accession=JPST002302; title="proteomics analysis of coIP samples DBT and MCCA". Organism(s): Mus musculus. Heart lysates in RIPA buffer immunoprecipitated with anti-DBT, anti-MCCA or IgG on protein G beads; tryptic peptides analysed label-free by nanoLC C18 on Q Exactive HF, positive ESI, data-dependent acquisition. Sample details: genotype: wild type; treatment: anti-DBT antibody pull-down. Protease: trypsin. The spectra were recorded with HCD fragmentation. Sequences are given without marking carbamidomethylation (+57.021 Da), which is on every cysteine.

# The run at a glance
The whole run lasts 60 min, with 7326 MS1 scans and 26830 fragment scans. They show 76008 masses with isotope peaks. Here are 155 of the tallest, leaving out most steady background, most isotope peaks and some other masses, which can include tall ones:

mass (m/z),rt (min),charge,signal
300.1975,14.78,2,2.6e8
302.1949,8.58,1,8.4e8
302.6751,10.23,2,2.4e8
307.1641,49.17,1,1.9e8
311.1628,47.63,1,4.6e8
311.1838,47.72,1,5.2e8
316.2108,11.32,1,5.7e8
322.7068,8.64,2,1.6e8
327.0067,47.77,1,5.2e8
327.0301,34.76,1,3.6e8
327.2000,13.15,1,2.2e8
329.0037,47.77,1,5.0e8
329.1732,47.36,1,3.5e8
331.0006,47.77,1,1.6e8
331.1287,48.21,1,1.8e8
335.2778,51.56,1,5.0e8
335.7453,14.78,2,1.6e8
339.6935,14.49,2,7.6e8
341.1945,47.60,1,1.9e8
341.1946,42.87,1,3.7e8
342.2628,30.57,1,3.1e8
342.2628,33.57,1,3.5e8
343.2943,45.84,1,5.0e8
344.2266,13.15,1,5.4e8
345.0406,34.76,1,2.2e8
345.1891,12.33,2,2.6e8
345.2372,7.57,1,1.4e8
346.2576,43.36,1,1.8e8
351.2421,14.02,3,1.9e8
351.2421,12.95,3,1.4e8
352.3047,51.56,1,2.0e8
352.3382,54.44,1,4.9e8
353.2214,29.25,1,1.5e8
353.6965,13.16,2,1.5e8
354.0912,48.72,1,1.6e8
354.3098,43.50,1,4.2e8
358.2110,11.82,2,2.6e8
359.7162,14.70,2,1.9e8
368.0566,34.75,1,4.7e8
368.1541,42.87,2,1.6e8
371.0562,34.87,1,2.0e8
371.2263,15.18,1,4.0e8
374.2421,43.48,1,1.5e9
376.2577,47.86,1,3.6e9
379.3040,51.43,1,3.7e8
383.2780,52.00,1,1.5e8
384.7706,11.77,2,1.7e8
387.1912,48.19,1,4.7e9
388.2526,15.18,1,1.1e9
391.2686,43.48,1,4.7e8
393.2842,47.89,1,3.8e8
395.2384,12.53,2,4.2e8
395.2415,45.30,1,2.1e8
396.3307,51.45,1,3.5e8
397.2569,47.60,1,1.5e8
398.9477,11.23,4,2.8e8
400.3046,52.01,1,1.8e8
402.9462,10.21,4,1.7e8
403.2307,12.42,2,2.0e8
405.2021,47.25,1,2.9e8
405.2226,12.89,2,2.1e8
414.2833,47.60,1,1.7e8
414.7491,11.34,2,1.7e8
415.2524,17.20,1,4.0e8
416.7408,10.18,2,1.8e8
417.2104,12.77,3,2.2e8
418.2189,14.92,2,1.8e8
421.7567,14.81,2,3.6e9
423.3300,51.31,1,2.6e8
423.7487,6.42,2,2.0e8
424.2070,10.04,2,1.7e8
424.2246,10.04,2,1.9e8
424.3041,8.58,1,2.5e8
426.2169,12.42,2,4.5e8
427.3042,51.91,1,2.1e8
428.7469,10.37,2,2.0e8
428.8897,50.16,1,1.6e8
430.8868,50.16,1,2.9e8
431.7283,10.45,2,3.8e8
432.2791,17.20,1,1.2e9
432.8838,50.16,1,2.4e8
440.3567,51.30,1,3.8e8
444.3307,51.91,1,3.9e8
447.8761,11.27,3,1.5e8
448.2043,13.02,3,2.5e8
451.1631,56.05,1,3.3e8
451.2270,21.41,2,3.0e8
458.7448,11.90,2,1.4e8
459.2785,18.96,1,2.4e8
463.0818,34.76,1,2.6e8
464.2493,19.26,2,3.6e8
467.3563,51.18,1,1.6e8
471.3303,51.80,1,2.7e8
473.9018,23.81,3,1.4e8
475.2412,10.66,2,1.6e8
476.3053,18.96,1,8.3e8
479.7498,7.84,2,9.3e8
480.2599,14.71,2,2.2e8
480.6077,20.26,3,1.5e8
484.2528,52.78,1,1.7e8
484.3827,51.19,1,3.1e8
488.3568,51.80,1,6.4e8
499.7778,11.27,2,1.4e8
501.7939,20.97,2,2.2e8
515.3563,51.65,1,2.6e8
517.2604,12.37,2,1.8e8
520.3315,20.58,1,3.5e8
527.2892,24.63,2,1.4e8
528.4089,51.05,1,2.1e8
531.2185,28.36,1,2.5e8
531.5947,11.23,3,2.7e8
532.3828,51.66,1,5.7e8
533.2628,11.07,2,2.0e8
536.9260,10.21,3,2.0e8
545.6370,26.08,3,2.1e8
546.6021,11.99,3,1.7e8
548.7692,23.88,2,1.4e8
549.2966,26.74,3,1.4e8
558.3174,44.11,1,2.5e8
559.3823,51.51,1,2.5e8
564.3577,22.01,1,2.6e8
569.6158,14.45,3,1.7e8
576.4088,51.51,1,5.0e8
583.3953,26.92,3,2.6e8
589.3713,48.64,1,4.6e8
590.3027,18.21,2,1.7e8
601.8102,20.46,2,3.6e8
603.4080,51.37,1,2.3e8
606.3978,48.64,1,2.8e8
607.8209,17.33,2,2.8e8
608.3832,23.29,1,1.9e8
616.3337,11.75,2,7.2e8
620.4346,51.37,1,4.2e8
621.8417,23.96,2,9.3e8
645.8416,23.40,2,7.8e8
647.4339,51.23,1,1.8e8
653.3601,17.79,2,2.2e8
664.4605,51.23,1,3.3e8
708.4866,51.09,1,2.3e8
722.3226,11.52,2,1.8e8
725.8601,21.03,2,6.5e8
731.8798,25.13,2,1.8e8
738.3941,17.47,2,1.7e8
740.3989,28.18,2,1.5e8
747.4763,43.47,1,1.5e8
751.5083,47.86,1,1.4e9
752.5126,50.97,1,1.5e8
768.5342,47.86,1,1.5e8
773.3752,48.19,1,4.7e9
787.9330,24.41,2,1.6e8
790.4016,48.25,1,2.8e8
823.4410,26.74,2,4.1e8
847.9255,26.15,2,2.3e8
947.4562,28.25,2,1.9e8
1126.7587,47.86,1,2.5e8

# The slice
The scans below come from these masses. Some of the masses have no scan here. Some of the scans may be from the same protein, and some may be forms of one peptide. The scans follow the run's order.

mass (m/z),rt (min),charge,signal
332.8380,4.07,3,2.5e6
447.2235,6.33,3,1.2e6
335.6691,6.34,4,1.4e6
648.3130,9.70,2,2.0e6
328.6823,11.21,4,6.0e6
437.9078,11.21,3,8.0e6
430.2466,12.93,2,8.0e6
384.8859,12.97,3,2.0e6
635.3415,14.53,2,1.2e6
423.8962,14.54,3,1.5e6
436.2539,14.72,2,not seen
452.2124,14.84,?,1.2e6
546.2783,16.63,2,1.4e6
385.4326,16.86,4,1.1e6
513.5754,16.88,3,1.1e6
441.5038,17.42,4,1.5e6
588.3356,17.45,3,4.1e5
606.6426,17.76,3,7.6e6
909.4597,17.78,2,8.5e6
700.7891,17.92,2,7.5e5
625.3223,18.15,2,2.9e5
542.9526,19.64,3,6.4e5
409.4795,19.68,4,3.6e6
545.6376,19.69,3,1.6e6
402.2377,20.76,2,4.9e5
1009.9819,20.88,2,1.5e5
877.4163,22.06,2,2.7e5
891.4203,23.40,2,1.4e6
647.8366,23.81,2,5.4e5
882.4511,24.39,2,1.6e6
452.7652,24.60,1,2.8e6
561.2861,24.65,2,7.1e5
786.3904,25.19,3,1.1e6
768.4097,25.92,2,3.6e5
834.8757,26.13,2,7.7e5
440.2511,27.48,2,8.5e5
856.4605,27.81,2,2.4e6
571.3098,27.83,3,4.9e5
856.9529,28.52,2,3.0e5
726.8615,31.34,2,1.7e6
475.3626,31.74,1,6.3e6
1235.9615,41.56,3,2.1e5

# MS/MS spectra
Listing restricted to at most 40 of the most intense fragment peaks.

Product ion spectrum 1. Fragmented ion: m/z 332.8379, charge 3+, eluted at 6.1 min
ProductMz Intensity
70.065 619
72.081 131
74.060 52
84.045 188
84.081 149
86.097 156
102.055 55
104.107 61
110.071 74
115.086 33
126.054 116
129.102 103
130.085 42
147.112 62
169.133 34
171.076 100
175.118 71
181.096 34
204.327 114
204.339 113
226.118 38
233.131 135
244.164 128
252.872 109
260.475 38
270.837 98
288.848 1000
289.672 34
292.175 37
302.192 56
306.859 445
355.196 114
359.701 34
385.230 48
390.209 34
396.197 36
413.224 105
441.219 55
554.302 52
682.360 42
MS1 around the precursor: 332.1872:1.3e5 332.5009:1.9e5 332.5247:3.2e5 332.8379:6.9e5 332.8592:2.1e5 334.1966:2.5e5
Proposed peptide: ESPQLHER at M+1, probability 0.75; alternatively none of these, probability 0.25
From: Junctophilin-2 (Jph2, Q9ET78), if the peptide is right
Fragment assignments: immonium P = 70.065, immonium E-18 = 84.045, immonium L/I = 86.097, a1 = 102.055, immonium H = 110.071, y1 = 175.118, y6(3+) = 260.475, y6(2+) = 390.209, y3 = 441.219, y4 = 554.302, y5 = 682.360

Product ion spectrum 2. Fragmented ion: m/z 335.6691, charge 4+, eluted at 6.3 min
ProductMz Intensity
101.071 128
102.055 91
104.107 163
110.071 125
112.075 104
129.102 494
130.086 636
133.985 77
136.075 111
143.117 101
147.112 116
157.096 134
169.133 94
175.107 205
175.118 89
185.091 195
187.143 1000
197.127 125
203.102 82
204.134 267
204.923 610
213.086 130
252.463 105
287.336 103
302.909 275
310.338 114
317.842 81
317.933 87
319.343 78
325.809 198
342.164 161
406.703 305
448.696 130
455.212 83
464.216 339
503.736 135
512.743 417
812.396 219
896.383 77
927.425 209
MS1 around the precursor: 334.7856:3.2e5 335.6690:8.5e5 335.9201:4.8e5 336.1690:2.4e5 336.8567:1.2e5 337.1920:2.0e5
Proposed peptide: TTLPDGHREEGK, probability 0.99
From: Junctophilin-2 (Jph2, Q9ET78)
Fragment assignments: immonium E = 102.055, immonium H = 110.071, y1-18 = 129.102, y1-17 = 130.086, y1 = 147.112, a2 = 175.107, b2-18 = 185.091, b2 = 203.102, y2 = 204.134, internal PD = 213.086, y6(3+) = 252.463, y9(3+) = 342.164, y7(2+) = 406.703, y8-18(2+) = 455.212, y8(2+) = 464.216, y9-18(2+) = 503.736, y9(2+) = 512.743, y7 = 812.396, y8 = 927.425

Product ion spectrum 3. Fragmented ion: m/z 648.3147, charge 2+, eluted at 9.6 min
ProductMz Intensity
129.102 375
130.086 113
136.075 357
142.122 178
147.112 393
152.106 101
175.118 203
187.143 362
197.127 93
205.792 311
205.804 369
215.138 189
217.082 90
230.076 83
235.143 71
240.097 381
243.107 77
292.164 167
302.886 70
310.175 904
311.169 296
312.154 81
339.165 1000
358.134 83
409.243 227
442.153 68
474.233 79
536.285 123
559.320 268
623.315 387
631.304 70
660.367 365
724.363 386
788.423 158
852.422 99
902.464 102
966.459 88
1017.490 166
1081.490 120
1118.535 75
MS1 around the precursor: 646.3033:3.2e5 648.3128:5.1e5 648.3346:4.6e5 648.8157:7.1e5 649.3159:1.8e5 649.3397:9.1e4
Proposed peptide: LTDNQTSTM[Oxidation]IR, probability 0.99
From: Protein argonaute-2 (Ago2, Q8CJG0)
Fragment assignments: y1 = 175.118, a2 = 187.143, b2-18 = 197.127, b2 = 215.138, b3-18 = 312.154, internal DNQ = 358.134, y4 = 536.285, y5-64 = 559.320, y5 = 623.315, y6-64 = 660.367, y6 = 724.363, y7-64 = 788.423, y7 = 852.422, y8-64 = 902.464, y8 = 966.459, y9-64 = 1017.490, y9 = 1081.490, y10-64 = 1118.535

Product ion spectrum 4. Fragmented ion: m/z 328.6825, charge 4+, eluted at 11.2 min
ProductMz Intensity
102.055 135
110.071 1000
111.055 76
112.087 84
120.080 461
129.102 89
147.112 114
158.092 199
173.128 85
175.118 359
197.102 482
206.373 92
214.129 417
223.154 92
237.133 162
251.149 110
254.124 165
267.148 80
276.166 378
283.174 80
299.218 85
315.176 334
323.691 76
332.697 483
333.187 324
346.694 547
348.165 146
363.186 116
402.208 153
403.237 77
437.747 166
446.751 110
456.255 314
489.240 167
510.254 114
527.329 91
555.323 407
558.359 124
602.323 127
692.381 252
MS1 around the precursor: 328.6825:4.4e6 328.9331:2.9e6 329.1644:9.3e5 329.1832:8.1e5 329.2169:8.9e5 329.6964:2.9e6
Proposed peptide: GRLEVHLSSGTR, probability 0.99
From: Laminin subunit alpha-2 (Lama2, Q60675)
Fragment assignments: immonium E = 102.055, immonium H = 110.071, immonium R-17 = 112.087, y1-17 = 158.092, y1 = 175.118, b2-17 = 197.102, b2 = 214.129, internal HL-28 = 223.154, internal VH = 237.133, internal HL = 251.149, y2 = 276.166, a3 = 299.218, y3-18 = 315.176, y3 = 333.187, b6(2+) = 346.694, y4-18 = 402.208, b7(2+) = 403.237, b8-18(2+) = 437.747, b8(2+) = 446.751, b4 = 456.255, y5-18 = 489.240, a5 = 527.329, b5 = 555.323, y6-18 = 602.323, b6 = 692.381

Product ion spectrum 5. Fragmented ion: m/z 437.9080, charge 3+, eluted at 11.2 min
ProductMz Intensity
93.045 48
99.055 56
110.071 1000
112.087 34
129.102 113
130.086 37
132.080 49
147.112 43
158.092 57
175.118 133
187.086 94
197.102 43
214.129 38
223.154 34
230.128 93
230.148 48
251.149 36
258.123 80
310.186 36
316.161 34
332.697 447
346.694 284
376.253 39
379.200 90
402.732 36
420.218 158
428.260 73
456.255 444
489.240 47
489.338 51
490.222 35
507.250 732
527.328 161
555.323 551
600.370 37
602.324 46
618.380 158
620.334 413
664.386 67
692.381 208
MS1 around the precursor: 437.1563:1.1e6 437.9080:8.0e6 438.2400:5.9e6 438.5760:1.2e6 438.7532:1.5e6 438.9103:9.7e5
Same neutral mass as scan 4, in a different charge state and at about the same time. Recurring here: that scan's b2, b4, b5, b6, b6(2+) and y1.
Proposed peptide: GRLEVHLSSGTR, probability 0.99
From: Laminin subunit alpha-2 (Lama2, Q60675)
Fragment assignments: b2-17(2+) = 99.055, immonium H = 110.071, immonium R-17 = 112.087, y1-17 = 158.092, y1 = 175.118, b2-17 = 197.102, b2 = 214.129, internal HL-28 = 223.154, internal HL = 251.149, b3-17 = 310.186, y3-17 = 316.161, b6(2+) = 346.694, y7(2+) = 379.200, y4 = 420.218, a4 = 428.260, b4 = 456.255, y5-18 = 489.240, y5-17 = 490.222, y5 = 507.250, a5 = 527.328, b5 = 555.323, y6-18 = 602.324, y6 = 620.334, a6 = 664.386, b6 = 692.381

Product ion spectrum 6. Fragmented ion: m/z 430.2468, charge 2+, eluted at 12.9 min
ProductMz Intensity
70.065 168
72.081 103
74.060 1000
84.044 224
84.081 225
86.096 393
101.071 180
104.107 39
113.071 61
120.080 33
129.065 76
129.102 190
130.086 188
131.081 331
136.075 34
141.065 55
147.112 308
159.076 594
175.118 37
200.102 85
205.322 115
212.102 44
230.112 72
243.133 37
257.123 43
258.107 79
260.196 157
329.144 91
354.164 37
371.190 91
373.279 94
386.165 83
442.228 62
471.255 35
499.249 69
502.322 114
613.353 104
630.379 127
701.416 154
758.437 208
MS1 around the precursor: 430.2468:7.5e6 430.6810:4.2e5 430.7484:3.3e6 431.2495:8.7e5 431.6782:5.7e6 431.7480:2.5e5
Proposed peptide: TGAQELLK, probability 0.99
From: Gelsolin (Gsn, P13020)
Fragment assignments: a1 = 74.060, immonium E-18 = 84.044, immonium K-17 = 84.081, immonium L/I = 86.096, immonium Q = 101.071, internal GA = 129.065, y1-18 = 129.102, y1-17 = 130.086, a2 = 131.081, b2-18 = 141.065, y1 = 147.112, b2 = 159.076, internal AQ = 200.102, b3-18 = 212.102, b3 = 230.112, internal EL = 243.133, internal GAQ = 257.123, internal QE = 258.107, y2 = 260.196, internal AQE = 329.144, internal QEL = 371.190, y3 = 373.279, internal GAQE = 386.165, internal AQEL = 442.228, y4 = 502.322, y5-17 = 613.353, y5 = 630.379, y6 = 701.416, y7 = 758.437

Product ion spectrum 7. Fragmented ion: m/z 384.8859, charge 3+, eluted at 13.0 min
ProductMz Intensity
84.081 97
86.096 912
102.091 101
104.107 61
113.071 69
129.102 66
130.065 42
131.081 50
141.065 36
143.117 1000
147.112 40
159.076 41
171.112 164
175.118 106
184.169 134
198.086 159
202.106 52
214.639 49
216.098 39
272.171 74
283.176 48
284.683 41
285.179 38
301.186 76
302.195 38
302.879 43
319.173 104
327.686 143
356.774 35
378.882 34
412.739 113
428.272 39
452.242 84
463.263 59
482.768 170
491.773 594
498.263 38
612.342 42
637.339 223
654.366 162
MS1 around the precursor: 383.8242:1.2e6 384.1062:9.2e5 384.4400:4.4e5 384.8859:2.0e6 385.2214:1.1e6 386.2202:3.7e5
Proposed peptide: GLGTGLPERPR, probability 0.99
From: Junctophilin-2 (Jph2, Q9ET78)
Fragment assignments: immonium L/I = 86.096, internal GT-28 = 131.081, internal GT-18 = 141.065, a2 = 143.117, internal GT = 159.076, b2 = 171.112, y1 = 175.118, internal GTG-18 = 198.086, y3(2+) = 214.639, internal GTG = 216.098, y2 = 272.171, y5-17(2+) = 319.173, y5(2+) = 327.686, precursor-18(3+) = 378.882, y7(2+) = 412.739, y3 = 428.272, y8(2+) = 463.263, y9-18(2+) = 482.768, y9(2+) = 491.773, y5-17 = 637.339, y5 = 654.366

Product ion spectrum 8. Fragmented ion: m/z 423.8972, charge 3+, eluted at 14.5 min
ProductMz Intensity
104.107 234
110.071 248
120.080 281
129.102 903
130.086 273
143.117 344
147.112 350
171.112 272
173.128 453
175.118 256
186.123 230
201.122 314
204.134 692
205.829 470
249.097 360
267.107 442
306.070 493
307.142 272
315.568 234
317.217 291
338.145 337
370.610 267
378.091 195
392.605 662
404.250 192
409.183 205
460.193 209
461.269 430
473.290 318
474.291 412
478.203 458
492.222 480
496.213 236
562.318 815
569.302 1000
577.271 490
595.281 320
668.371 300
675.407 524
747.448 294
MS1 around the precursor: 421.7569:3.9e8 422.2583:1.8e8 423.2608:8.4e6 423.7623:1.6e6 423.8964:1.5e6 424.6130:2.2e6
Proposed peptide: EHAASVLTGSLGK, probability 0.99
From: F-box only protein 40 (Fbxo40, P62932)
Fragment assignments: immonium H = 110.071, y1-18 = 129.102, y1-17 = 130.086, internal LG-28 = 143.117, y1 = 147.112, internal LG = 171.112, internal SL-28 = 173.128, y2-18 = 186.123, internal SL = 201.122, y2 = 204.134, b2-18 = 249.097, b2 = 267.107, y3 = 317.217, b3 = 338.145, y4 = 404.250, b4 = 409.183, y5 = 461.269, b5-18 = 478.203, b5 = 496.213, y6 = 562.318, b6-18 = 577.271, b6 = 595.281, y7 = 675.407

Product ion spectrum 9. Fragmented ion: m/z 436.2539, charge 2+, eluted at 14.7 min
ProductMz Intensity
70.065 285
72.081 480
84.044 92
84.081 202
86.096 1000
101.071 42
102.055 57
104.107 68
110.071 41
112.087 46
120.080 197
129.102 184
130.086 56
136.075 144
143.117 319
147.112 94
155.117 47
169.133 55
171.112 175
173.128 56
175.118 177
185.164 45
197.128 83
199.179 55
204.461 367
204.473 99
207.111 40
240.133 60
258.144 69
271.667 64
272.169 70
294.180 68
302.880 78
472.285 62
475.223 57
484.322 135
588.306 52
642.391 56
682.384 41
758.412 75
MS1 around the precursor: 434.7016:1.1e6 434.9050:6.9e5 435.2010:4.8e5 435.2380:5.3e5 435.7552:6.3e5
Proposed peptide: IGLIQGN[Deamidated]R, probability 0.45; alternatively IGLIQ[Deamidated]GNR, probability 0.35; alternatively none of these, probability 0.20
From: ATP-dependent 6-phosphofructokinase, muscle type (Pfkm, P47857), if the peptide is right
Fragment assignments for the first candidate: immonium Q-17 = 84.044, immonium L/I = 86.096, immonium Q = 101.071, immonium R-17 = 112.087, a2 = 143.117, b2 = 171.112, y1 = 175.118, y4 = 475.223, y5 = 588.306, y7 = 758.412

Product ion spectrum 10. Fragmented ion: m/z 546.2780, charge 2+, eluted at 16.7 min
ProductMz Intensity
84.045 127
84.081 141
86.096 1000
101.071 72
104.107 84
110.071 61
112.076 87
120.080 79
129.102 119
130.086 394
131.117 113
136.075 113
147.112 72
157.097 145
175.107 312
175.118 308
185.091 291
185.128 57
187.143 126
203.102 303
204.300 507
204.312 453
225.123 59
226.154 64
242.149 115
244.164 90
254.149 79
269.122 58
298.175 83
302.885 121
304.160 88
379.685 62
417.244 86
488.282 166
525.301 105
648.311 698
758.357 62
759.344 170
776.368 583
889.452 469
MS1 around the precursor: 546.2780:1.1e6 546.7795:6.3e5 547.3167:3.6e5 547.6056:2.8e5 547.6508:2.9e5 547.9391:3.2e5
Proposed peptide: TTLQCALER, probability 0.99
From: F-box only protein 40 (Fbxo40, P62932)
Fragment assignments: immonium E-18 = 84.045, immonium L/I = 86.096, immonium Q = 101.071, a2 = 175.107, y1 = 175.118, b2-18 = 185.091, internal AL = 185.128, b2 = 203.102, internal LQ = 242.149, b3-18 = 298.175, y2 = 304.160, y6-18(2+) = 379.685, y3 = 417.244, y4 = 488.282, y5 = 648.311, y6-18 = 758.357, y6-17 = 759.344, y6 = 776.368, y7 = 889.452

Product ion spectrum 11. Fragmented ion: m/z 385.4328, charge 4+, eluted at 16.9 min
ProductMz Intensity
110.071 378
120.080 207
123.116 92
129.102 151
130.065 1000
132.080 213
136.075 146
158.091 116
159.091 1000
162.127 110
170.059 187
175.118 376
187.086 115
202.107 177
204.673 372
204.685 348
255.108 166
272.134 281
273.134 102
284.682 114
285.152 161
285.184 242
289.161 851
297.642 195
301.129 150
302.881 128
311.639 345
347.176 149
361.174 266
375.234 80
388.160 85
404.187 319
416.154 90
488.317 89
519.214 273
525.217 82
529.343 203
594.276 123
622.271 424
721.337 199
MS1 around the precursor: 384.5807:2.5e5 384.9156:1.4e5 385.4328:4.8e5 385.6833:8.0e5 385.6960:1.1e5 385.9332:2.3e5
Proposed peptide: PSHYHVLWDDNR, probability 0.99
From: Protein argonaute-2 (Ago2, Q8CJG0)
Fragment assignments: immonium H = 110.071, immonium Y = 136.075, y1-17 = 158.091, immonium W = 159.091, y1 = 175.118, y2-17 = 272.134, internal HY-28 = 273.134, y2 = 289.161, internal HY = 301.129, b5(2+) = 311.639, b6(2+) = 361.174, internal SHY = 388.160, y3 = 404.187, y4 = 519.214, internal SHYH = 525.217, a5 = 594.276, b5 = 622.271, b6 = 721.337

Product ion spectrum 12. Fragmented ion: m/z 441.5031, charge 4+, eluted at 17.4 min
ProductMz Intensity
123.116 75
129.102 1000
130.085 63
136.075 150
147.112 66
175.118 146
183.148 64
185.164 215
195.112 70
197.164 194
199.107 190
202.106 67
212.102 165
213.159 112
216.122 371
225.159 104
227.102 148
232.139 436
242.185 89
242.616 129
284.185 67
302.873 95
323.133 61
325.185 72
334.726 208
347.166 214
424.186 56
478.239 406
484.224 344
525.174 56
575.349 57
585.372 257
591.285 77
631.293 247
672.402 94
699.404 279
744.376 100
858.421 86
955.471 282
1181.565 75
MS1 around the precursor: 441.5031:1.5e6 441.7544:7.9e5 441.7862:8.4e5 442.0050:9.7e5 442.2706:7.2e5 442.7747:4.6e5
Proposed peptide: KIVIKPEPNLFHDGR, probability 0.99
From: Laminin subunit alpha-2 (Lama2, Q60675)
Fragment assignments: y1 = 175.118, b2-17 = 225.159, y2 = 232.139, b2 = 242.185, y4(2+) = 242.616, internal PNL = 325.185, y3 = 347.166, y8(2+) = 478.239, y4 = 484.224, y10(2+) = 591.285, y5 = 631.293, y6 = 744.376, y7 = 858.421, y8 = 955.471, y10 = 1181.565

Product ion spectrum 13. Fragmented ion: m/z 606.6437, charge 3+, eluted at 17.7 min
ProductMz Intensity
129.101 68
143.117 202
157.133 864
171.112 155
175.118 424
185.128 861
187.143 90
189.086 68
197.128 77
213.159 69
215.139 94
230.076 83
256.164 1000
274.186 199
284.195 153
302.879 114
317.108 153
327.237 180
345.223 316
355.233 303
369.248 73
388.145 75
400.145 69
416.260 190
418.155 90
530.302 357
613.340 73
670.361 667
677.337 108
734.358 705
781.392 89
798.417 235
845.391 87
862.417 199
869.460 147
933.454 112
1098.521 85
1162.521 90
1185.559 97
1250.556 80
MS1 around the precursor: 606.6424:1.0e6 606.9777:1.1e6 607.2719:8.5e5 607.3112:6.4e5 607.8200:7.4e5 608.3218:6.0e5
Proposed peptide: AIAVLTSGGDAQGM[Oxidation]NAAVR, probability 0.99
From: ATP-dependent 6-phosphofructokinase, muscle type (Pfkm, P47857)
Fragment assignments: internal AV-28 = 143.117, a2 = 157.133, internal AV = 171.112, y1 = 175.118, b2 = 185.128, internal LT-28 = 187.143, internal TS = 189.086, internal LT-18 = 197.128, internal VL = 213.159, internal LT = 215.139, internal GGD = 230.076, b3 = 256.164, y2 = 274.186, internal IAV = 284.195, internal SGGD = 317.108, a4 = 327.237, y3 = 345.223, b4 = 355.233, y4 = 416.260, y5 = 530.302, y6-64 = 613.340, y7-64 = 670.361, y6 = 677.337, y7 = 734.358, y8-64 = 798.417, y8-17 = 845.391, y8 = 862.417, y9-64 = 869.460, y9 = 933.454, y12-64 = 1098.521, y12 = 1162.521, y13-64 = 1185.559

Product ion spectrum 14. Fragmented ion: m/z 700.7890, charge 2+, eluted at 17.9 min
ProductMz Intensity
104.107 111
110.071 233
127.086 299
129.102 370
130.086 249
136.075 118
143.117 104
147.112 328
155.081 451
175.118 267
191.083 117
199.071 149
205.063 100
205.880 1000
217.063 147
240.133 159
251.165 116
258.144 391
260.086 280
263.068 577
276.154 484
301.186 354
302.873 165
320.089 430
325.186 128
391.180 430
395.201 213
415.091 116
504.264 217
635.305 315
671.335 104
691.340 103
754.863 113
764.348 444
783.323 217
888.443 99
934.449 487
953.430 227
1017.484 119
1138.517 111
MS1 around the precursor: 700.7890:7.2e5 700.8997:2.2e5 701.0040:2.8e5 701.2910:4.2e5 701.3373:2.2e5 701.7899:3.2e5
Proposed peptide: M[Oxidation]DGM[Oxidation]GIEMIDEK, probability 0.99
From: Laminin subunit alpha-2 (Lama2, Q60675)
Fragment assignments: y1-18 = 129.102, y1-17 = 130.086, y1 = 147.112, b2-64 = 199.071, internal GM[Oxidation] = 205.063, y2-18 = 258.144, b2 = 263.068, y2 = 276.154, b3 = 320.089, y3 = 391.180, y4 = 504.264, y5 = 635.305, y6 = 764.348, y8 = 934.449, y9-64 = 1017.484, y10 = 1138.517

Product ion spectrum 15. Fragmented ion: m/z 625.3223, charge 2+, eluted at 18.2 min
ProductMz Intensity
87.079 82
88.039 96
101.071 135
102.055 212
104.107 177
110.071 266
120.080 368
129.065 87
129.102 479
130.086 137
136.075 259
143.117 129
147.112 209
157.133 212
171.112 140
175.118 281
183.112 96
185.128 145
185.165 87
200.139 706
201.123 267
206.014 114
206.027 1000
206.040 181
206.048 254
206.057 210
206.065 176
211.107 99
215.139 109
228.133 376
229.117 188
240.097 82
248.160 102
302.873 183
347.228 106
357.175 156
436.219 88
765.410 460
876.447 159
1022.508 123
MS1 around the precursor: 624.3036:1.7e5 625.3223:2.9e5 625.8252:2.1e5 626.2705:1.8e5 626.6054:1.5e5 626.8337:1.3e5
Proposed peptide: NLEQPSSFTVK, probability 0.99
From: Cadherin-5 (Cdh5, P55284)
Fragment assignments: immonium Q = 101.071, immonium E = 102.055, immonium F = 120.080, y1-18 = 129.102, y1-17 = 130.086, y1 = 147.112, a2 = 200.139, b2-17 = 211.107, b2 = 228.133, y3 = 347.228, b3 = 357.175, y7 = 765.410, y8-17 = 876.447, y9 = 1022.508

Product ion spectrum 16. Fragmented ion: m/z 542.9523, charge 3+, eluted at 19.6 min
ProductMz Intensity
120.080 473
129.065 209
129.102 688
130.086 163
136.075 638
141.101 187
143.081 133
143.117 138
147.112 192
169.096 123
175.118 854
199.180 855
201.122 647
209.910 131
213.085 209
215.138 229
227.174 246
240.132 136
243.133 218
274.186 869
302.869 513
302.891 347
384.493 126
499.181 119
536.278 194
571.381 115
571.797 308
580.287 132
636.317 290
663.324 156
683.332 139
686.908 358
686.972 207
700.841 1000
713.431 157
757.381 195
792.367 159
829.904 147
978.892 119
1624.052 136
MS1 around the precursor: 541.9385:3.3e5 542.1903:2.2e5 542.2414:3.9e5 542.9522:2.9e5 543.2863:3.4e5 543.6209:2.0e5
Proposed peptide: IIEEAPAPGINPEVR and a sodium ion in place of a proton (+21.982 Da), position not fixed by the fragments, probability 0.90
From: Methylcrotonoyl-CoA carboxylase subunit alpha, mitochondrial (Mccc1, Q99MR8)
Fragment assignments: y1 = 175.118, a2 = 199.180, b2 = 227.174, internal APA = 240.132, y2 = 274.186, y10(2+) = 536.278, y11(2+) = 571.797, y13(2+) = 700.841, y14(2+) = 757.381

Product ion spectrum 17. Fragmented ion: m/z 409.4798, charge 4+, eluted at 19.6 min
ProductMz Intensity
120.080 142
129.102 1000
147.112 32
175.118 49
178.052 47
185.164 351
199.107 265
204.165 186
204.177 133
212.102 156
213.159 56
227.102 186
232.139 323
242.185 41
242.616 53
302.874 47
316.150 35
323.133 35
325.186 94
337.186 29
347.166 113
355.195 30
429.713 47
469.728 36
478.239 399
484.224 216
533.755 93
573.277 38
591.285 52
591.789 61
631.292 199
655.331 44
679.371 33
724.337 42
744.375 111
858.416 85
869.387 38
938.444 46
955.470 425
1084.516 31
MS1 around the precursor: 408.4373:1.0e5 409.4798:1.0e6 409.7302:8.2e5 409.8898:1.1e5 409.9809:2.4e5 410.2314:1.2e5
Against scan 12, the neutral mass is about 128.09 Da lighter. Shared peaks include that scan's y4, y4(2+), y5, y6, y7, y8, y8(2+) and y10(2+).
Proposed peptide: IVIKPEPNLFHDGR, probability 0.99
From: Laminin subunit alpha-2 (Lama2, Q60675)
Fragment assignments: immonium F = 120.080, y1 = 175.118, a2 = 185.164, internal PE-28 = 199.107, internal PN = 212.102, b2 = 213.159, internal PE = 227.102, y2 = 232.139, internal IK = 242.185, y4(2+) = 242.616, y5(2+) = 316.150, internal PNL = 325.186, internal KPE-18 = 337.186, y3 = 347.166, internal KPE = 355.195, y7(2+) = 429.713, y8-17(2+) = 469.728, y8(2+) = 478.239, y4 = 484.224, y9-18(2+) = 533.755, y10(2+) = 591.285, y10(2+) 13C = 591.789, y5 = 631.292, y11(2+) = 655.331, internal PNLFHD = 724.337, y6 = 744.375, y7 = 858.416, y8-17 = 938.444, y8 = 955.470, y9 = 1084.516

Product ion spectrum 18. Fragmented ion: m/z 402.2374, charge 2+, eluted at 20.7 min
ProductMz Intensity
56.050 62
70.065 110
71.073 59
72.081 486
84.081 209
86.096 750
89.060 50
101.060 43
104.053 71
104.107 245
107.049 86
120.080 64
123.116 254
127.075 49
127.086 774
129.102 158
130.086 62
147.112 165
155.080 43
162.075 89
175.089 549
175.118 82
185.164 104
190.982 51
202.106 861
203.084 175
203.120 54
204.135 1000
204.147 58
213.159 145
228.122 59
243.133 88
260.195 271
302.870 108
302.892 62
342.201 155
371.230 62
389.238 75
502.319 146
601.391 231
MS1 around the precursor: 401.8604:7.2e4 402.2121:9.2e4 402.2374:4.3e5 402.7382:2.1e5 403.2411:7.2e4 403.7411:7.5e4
Proposed peptide: AMVLELK, probability 0.99
From: NEDD8 ultimate buster 1 (Nub1, P54729)
Fragment assignments: immonium V = 72.081, immonium K-17 = 84.081, immonium L/I = 86.096, immonium M = 104.053, y1-18 = 129.102, y1-17 = 130.086, y1 = 147.112, a2 = 175.089, b2 = 203.084, y2 = 260.195, internal VLE = 342.201, y3-18 = 371.230, y3 = 389.238, y4 = 502.319, y5 = 601.391

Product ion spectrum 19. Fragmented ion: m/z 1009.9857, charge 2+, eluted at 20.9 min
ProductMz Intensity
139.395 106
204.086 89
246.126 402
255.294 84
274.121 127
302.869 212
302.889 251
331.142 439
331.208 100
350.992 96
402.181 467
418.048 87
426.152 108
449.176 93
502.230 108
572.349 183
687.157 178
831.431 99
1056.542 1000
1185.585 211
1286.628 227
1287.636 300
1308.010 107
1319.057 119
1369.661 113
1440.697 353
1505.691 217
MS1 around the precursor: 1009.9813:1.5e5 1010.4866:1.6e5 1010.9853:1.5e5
Proposed peptide: CIGAIAM[Oxidation]TEPGAGSDLQGVR, probability 0.90
From: Long-chain specific acyl-CoA dehydrogenase, mitochondrial (Acadl, P51174)
Fragment assignments: a2 = 246.126, b2 = 274.121, b3 = 331.142, y3 = 331.208, b4 = 402.181, y5 = 572.349, y8 = 831.431, y11 = 1056.542, y12 = 1185.585, y13 = 1286.628, y13 13C = 1287.636, y14-64 = 1369.661, y15-64 = 1440.697

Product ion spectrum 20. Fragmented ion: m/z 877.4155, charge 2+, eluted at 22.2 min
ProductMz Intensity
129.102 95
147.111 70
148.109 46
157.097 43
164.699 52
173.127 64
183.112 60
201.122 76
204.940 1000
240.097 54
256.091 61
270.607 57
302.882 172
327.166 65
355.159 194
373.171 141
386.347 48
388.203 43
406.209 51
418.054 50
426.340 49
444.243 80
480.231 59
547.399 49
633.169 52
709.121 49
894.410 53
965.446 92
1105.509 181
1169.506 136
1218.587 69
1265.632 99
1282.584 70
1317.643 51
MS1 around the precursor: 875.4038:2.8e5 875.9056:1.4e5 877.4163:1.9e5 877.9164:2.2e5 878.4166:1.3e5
Proposed peptide: VGDTVLGM[Oxidation]ATQCVQMK, probability 0.99
From: Protein argonaute-2 (Ago2, Q8CJG0)
Fragment assignments: a2 = 129.102, y1 = 147.111, b2 = 157.097, b4-18 = 355.159, b4 = 373.171, y3 = 406.209, y7 = 894.410, y8 = 965.446, y10-64 = 1105.509, y10 = 1169.506, y11-64 = 1218.587, y11 = 1282.584

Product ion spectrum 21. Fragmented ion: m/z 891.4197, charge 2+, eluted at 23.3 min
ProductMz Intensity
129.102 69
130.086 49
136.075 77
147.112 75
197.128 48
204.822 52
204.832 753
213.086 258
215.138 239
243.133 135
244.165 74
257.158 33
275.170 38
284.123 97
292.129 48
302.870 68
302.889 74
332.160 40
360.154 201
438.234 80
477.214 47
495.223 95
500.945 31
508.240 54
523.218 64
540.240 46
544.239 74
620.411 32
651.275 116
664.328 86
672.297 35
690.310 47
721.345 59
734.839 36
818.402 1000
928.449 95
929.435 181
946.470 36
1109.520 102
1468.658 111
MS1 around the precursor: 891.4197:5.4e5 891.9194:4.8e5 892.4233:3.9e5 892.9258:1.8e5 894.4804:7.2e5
Proposed peptide: ELAPDFYQPGPEYQK, probability 0.99
From: Junctophilin-2 (Jph2, Q9ET78)
Fragment assignments: y1-18 = 129.102, y1-17 = 130.086, immonium Y = 136.075, y1 = 147.112, internal PD = 213.086, a2 = 215.138, b2 = 243.133, y2-18 = 257.158, y2 = 275.170, internal APD = 284.123, internal YQ = 292.129, internal PDF = 360.154, y3 = 438.234, b5-18 = 508.240, internal PDFY = 523.218, internal PGPEY = 544.239, internal PDFYQ = 651.275, y5 = 664.328, internal PGPEYQ = 672.297, y6 = 721.345, y12(2+) = 734.839, y7 = 818.402, y8-18 = 928.449, y8-17 = 929.435, y9 = 1109.520, y12 = 1468.658

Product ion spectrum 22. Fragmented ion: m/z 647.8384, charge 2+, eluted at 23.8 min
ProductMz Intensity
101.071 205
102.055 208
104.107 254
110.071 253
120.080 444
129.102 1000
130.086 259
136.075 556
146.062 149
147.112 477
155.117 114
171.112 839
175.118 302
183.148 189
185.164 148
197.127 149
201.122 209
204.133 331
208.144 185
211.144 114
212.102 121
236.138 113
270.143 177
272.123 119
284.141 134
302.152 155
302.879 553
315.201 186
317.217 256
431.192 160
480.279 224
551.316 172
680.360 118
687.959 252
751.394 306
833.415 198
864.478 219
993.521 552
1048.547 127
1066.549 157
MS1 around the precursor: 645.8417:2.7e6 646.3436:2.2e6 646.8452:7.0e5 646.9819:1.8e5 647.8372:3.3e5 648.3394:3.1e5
Proposed peptide: MK[Acetyl]EIAEAYLGK, probability 0.50; alternatively [Acetyl]-MKEIAEAYLGK, probability 0.50
From: Heat shock cognate 71 kDa protein (Hspa8, P63017)
Fragment assignments for the first candidate: immonium E = 102.055, y1-18 = 129.102, y1-17 = 130.086, immonium Y = 136.075, y1 = 147.112, y2 = 204.133, internal AEA = 272.123, b2-18 = 284.141, b2 = 302.152, y3 = 317.217, b3 = 431.192, y4 = 480.279, y5 = 551.316, y6 = 680.360, y7 = 751.394, y8 = 864.478, y9 = 993.521

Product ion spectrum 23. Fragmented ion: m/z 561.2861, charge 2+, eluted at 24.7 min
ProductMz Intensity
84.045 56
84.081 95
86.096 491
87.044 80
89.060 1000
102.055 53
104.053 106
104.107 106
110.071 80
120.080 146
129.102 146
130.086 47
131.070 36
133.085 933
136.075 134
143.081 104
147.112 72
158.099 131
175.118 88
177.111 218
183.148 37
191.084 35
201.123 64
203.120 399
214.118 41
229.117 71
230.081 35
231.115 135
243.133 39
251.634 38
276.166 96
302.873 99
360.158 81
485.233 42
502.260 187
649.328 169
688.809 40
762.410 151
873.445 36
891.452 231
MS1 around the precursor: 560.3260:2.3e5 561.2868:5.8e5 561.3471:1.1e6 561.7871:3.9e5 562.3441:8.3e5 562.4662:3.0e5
Proposed peptide: MVELFPETR, probability 0.99
From: F-box only protein 40 (Fbxo40, P62932)
Fragment assignments: immonium E-18 = 84.045, immonium L/I = 86.096, immonium E = 102.055, immonium M = 104.053, immonium F = 120.080, y1 = 175.118, a2 = 203.120, b2 = 231.115, y4(2+) = 251.634, y2 = 276.166, b3 = 360.158, y4-17 = 485.233, y4 = 502.260, y5 = 649.328, y6 = 762.410, y7-18 = 873.445, y7 = 891.452

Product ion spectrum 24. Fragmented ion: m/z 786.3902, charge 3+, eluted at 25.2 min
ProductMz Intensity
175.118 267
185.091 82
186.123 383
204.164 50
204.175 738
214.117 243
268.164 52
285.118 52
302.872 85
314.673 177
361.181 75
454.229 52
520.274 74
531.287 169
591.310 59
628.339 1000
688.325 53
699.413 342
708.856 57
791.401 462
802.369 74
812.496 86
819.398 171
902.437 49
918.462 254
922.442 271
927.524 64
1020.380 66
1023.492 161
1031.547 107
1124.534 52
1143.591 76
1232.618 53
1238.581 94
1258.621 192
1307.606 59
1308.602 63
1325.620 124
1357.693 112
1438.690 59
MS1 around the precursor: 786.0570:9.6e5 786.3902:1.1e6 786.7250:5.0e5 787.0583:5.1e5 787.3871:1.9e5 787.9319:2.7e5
Proposed peptide: KDLYANNVLSGGTTMYPGIADR at M+1, probability 0.90
From: Actin, alpha cardiac muscle 1 (Actc1, P68033) (or a close relative)
Fragment assignments: y1 = 175.118, internal NV-28 = 186.123, internal NV = 214.117, internal PGI = 268.164, y6(2+) = 314.673, y3 = 361.181, internal PGIAD = 454.229, b4 = 520.274, y5 = 531.287, b5 = 591.310, y6 = 628.339, b6-17 = 688.325, b14-18(2+) = 708.856, y7 = 791.401, b7-17 = 802.369, b7 = 819.398, b8 = 918.462, y8 = 922.442, y9 = 1023.492, b9 = 1031.547, y10 = 1124.534, b12 = 1232.618, y12 = 1238.581, y13-18 = 1307.606, y13-18 13C = 1308.602, y13 = 1325.620, y14 = 1438.690

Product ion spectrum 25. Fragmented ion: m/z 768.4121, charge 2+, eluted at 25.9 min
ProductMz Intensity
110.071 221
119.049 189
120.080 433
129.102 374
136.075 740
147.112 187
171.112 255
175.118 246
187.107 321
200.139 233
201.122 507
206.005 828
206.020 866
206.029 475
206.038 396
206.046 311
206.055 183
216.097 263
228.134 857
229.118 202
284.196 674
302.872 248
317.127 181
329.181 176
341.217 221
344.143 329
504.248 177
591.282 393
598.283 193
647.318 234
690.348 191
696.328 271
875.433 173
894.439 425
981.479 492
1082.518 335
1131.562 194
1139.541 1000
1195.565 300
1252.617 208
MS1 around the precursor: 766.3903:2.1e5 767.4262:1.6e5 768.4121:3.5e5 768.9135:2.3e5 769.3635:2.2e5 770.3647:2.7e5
Proposed peptide: LGLLGTSGFVSSNQR, probability 0.99
From: Protein Smaug homolog 1 (Samd4a, Q8CBY1)
Fragment assignments: immonium F = 120.080, b2 = 171.112, y1 = 175.118, b3 = 284.196, internal GLLG = 341.217, y4 = 504.248, y5 = 591.282, y6 = 690.348, y8 = 894.439, y9 = 981.479, y10 = 1082.518, y11 = 1139.541, y12 = 1252.617

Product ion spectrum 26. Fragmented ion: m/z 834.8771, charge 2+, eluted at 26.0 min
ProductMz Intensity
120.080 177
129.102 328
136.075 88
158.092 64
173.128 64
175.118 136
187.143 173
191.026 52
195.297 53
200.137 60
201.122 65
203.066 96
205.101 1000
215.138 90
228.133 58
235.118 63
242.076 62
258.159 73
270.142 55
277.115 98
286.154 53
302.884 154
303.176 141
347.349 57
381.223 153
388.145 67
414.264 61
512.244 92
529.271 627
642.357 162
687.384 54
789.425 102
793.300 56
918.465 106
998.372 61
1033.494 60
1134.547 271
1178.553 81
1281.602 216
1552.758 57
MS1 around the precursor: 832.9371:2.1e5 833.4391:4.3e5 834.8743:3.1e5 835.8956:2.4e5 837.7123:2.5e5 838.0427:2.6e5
Proposed peptide: DSGQFTDEFLPEQR, probability 0.99
From: Nidogen-2 (Nid2, O88322)
Fragment assignments: immonium F = 120.080, y1-17 = 158.092, y1 = 175.118, b2 = 203.066, b3-18 = 242.076, y2-17 = 286.154, y2 = 303.176, b4 = 388.145, y4-17 = 512.244, y4 = 529.271, y5 = 642.357, y6 = 789.425, y7 = 918.465, y8 = 1033.494, y9 = 1134.547, y10 = 1281.602

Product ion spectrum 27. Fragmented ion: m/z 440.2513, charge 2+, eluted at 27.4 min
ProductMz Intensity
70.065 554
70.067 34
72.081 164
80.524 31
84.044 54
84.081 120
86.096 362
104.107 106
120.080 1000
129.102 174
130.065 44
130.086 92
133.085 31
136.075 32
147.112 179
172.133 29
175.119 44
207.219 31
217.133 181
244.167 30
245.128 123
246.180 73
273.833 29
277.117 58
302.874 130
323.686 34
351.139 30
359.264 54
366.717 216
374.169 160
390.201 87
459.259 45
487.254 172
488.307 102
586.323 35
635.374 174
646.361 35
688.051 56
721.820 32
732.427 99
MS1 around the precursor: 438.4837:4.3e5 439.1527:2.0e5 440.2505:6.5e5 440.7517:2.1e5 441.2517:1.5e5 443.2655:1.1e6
Proposed peptide: FPFELVK, probability 0.60; alternatively FPFEIVK, probability 0.35
From: Dynamin-2 (Dnm2, P39054) (or a close relative)
Fragment assignments for the first candidate: immonium P = 70.065, immonium V = 72.081, immonium E-18 = 84.044, immonium K-17 = 84.081, immonium L/I = 86.096, immonium F = 120.080, y1-18 = 129.102, y1-17 = 130.086, y1 = 147.112, a2 = 217.133, b2 = 245.128, y2 = 246.180, internal FE = 277.117, y3 = 359.264, y6(2+) = 366.717, internal PFE = 374.169, internal FEL = 390.201, internal PFEL = 487.254, y4 = 488.307, internal PFELV = 586.323, y5 = 635.374, y6 = 732.427

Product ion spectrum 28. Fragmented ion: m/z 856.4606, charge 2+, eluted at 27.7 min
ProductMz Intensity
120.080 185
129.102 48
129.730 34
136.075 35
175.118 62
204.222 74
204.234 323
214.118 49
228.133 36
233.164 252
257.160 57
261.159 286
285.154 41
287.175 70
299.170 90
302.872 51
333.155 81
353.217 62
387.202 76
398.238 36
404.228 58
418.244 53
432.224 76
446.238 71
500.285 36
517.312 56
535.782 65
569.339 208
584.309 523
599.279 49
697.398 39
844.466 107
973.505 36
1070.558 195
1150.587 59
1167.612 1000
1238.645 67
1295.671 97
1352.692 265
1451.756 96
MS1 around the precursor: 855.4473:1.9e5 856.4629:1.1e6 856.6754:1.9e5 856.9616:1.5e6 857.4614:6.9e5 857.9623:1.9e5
Proposed peptide: LFVGGAPPEFQPSPLR, probability 0.99
From: Laminin subunit alpha-2 (Lama2, Q60675)
Fragment assignments: immonium F = 120.080, y1 = 175.118, internal VGG = 214.118, a2 = 233.164, b2 = 261.159, internal VGGA = 285.154, y9(2+) = 535.782, y5 = 569.339, y10(2+) = 584.309, internal PPEFQ = 599.279, y6 = 697.398, y7 = 844.466, y8 = 973.505, y9 = 1070.558, y10-17 = 1150.587, y10 = 1167.612, y11 = 1238.645, y12 = 1295.671, y13 = 1352.692, y14 = 1451.756

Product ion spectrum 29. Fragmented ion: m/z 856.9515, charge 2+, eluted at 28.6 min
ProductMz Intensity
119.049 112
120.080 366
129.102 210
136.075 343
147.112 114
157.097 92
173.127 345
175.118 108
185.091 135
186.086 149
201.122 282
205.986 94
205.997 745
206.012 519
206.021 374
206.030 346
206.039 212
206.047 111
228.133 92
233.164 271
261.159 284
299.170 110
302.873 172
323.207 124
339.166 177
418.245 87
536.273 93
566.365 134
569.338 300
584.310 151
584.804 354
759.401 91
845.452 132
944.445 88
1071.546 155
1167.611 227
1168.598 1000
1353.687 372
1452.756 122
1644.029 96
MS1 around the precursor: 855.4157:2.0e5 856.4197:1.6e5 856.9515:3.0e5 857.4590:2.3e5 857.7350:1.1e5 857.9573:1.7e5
Against scan 28, this peptide measures about 0.98 Da heavier. Shared peaks include that scan's b2, y1 and y5. Shifted by that mass, divided by the ion's charge: scan 28's y7 to 845.452, y9 to 1071.546, y9(2+) to 536.273, y10 to 1168.598, y10(2+) to 584.804.
Proposed peptide: LFVGGAPPEFQ[Deamidated]PSPLR, probability 0.85; alternatively none of these, probability 0.15
From: Laminin subunit alpha-2 (Lama2, Q60675)
Fragment assignments: immonium F = 120.080, y1 = 175.118, internal GGA = 186.086, a2 = 233.164, b2 = 261.159, y9(2+) = 536.273, y5 = 569.338, y10(2+) = 584.804, y7 = 845.452, y9 = 1071.546, y10 = 1168.598, y13 = 1353.687, y14 = 1452.756

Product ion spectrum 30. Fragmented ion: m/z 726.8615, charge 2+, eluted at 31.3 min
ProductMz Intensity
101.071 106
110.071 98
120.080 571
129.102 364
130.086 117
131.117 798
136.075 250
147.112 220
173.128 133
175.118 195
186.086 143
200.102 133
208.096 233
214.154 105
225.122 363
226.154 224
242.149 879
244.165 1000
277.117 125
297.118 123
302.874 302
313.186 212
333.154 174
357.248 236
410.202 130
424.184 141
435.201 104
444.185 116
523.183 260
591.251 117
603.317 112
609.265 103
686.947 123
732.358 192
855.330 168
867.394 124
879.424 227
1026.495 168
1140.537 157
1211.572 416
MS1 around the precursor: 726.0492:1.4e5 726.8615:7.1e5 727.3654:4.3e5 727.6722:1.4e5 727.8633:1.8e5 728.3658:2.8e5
Proposed peptide: LQANFFEMDIPK, probability 0.99
From: Protein argonaute-2 (Ago2, Q8CJG0)
Fragment assignments: immonium Q = 101.071, immonium F = 120.080, y1-18 = 129.102, y1-17 = 130.086, y1 = 147.112, internal AN = 186.086, internal QA = 200.102, a2 = 214.154, b2-17 = 225.122, y2-18 = 226.154, b2 = 242.149, y2 = 244.165, internal FE = 277.117, b3 = 313.186, internal ANF = 333.154, y3 = 357.248, b4-17 = 410.202, internal FFE = 424.184, internal FEMD = 523.183, y5 = 603.317, y6 = 732.358, y7 = 879.424, y8 = 1026.495, y9 = 1140.537, y10 = 1211.572

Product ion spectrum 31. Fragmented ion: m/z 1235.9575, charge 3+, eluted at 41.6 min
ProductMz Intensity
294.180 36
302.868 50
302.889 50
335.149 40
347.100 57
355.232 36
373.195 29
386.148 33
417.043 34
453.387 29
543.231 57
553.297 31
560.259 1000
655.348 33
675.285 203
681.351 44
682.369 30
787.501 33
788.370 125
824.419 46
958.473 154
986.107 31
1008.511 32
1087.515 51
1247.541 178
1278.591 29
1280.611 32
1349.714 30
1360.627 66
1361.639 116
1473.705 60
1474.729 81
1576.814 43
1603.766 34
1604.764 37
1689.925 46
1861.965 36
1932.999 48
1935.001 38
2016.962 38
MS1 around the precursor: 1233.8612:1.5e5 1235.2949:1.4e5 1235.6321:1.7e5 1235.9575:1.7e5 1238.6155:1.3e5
Proposed peptide: unknown

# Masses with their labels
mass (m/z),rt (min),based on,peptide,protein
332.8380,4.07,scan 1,ESPQLHER at M+1 (uncertain),"Jph2, if the peptide is right"
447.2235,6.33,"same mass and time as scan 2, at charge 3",TTLPDGHREEGK,Jph2
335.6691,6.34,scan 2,TTLPDGHREEGK,Jph2
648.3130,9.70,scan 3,LTDNQTSTM[Oxidation]IR,Ago2
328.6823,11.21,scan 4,GRLEVHLSSGTR,Lama2
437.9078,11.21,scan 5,GRLEVHLSSGTR,Lama2
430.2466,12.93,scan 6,TGAQELLK,Gsn
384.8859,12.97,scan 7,GLGTGLPERPR,Jph2
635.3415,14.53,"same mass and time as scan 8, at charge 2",EHAASVLTGSLGK,Fbxo40
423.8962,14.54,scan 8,EHAASVLTGSLGK,Fbxo40
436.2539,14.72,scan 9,IGLIQGN[Deamidated]R (only a guess),"Pfkm, if the peptide is right"
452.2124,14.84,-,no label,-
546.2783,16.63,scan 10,TTLQCALER,Fbxo40
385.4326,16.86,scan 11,PSHYHVLWDDNR,Ago2
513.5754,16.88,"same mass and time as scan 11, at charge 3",PSHYHVLWDDNR,Ago2
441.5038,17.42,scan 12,KIVIKPEPNLFHDGR,Lama2
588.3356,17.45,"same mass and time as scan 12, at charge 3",KIVIKPEPNLFHDGR,Lama2
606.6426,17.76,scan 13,AIAVLTSGGDAQGM[Oxidation]NAAVR,Pfkm
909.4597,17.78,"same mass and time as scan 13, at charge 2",AIAVLTSGGDAQGM[Oxidation]NAAVR,Pfkm
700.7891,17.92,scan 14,M[Oxidation]DGM[Oxidation]GIEMIDEK,Lama2
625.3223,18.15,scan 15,NLEQPSSFTVK,Cdh5
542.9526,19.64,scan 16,IIEEAPAPGINPEVR with a sodium ion in place of a proton (+21.982 Da); the site is not settled,Mccc1
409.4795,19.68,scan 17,IVIKPEPNLFHDGR,Lama2
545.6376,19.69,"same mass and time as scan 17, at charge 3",IVIKPEPNLFHDGR,Lama2
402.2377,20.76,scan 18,AMVLELK,Nub1
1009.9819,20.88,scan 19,CIGAIAM[Oxidation]TEPGAGSDLQGVR,Acadl
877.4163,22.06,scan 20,VGDTVLGM[Oxidation]ATQCVQMK,Ago2
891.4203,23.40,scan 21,ELAPDFYQPGPEYQK,Jph2
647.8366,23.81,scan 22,MK[Acetyl]EIAEAYLGK (site uncertain),Hspa8
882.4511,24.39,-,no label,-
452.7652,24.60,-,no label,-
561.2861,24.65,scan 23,MVELFPETR,Fbxo40
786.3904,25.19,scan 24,KDLYANNVLSGGTTMYPGIADR at M+1,Actc1 (or a close relative)
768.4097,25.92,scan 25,LGLLGTSGFVSSNQR,Samd4a
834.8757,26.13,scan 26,DSGQFTDEFLPEQR,Nid2
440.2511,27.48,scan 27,FPFELVK (I or L uncertain),Dnm2 (or a close relative)
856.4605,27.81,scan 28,LFVGGAPPEFQPSPLR,Lama2
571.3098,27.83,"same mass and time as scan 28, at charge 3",LFVGGAPPEFQPSPLR,Lama2
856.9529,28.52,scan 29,LFVGGAPPEFQ[Deamidated]PSPLR,Lama2
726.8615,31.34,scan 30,LQANFFEMDIPK,Ago2
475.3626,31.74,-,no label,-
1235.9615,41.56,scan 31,no label,-

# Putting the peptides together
- Scans 2, 7 and 21: 3 peptides of Junctophilin-2 (Jph2, Q9ET78). These scans cover residues 323-334, 415-429 and 450-460 of its 696 residues. Scan 1 may belong here too.
- Scans 3, 11, 20 and 30: 4 peptides of Protein argonaute-2 (Ago2, Q8CJG0). These scans cover residues 41-52, 357-367, 536-551 and 763-774 of its 860 residues.
- Scans 4, 5, 12, 14, 17, 28 and 29: 5 peptides of Laminin subunit alpha-2 (Lama2, Q60675). These scans cover residues 2589-2600, 2604-2618, 2656-2671 and 2981-2992 of its 3118 residues.
- Scans 8, 10 and 23: 3 peptides of F-box only protein 40 (Fbxo40, P62932). These scans cover residues 143-151, 226-238 and 399-407 of its 710 residues.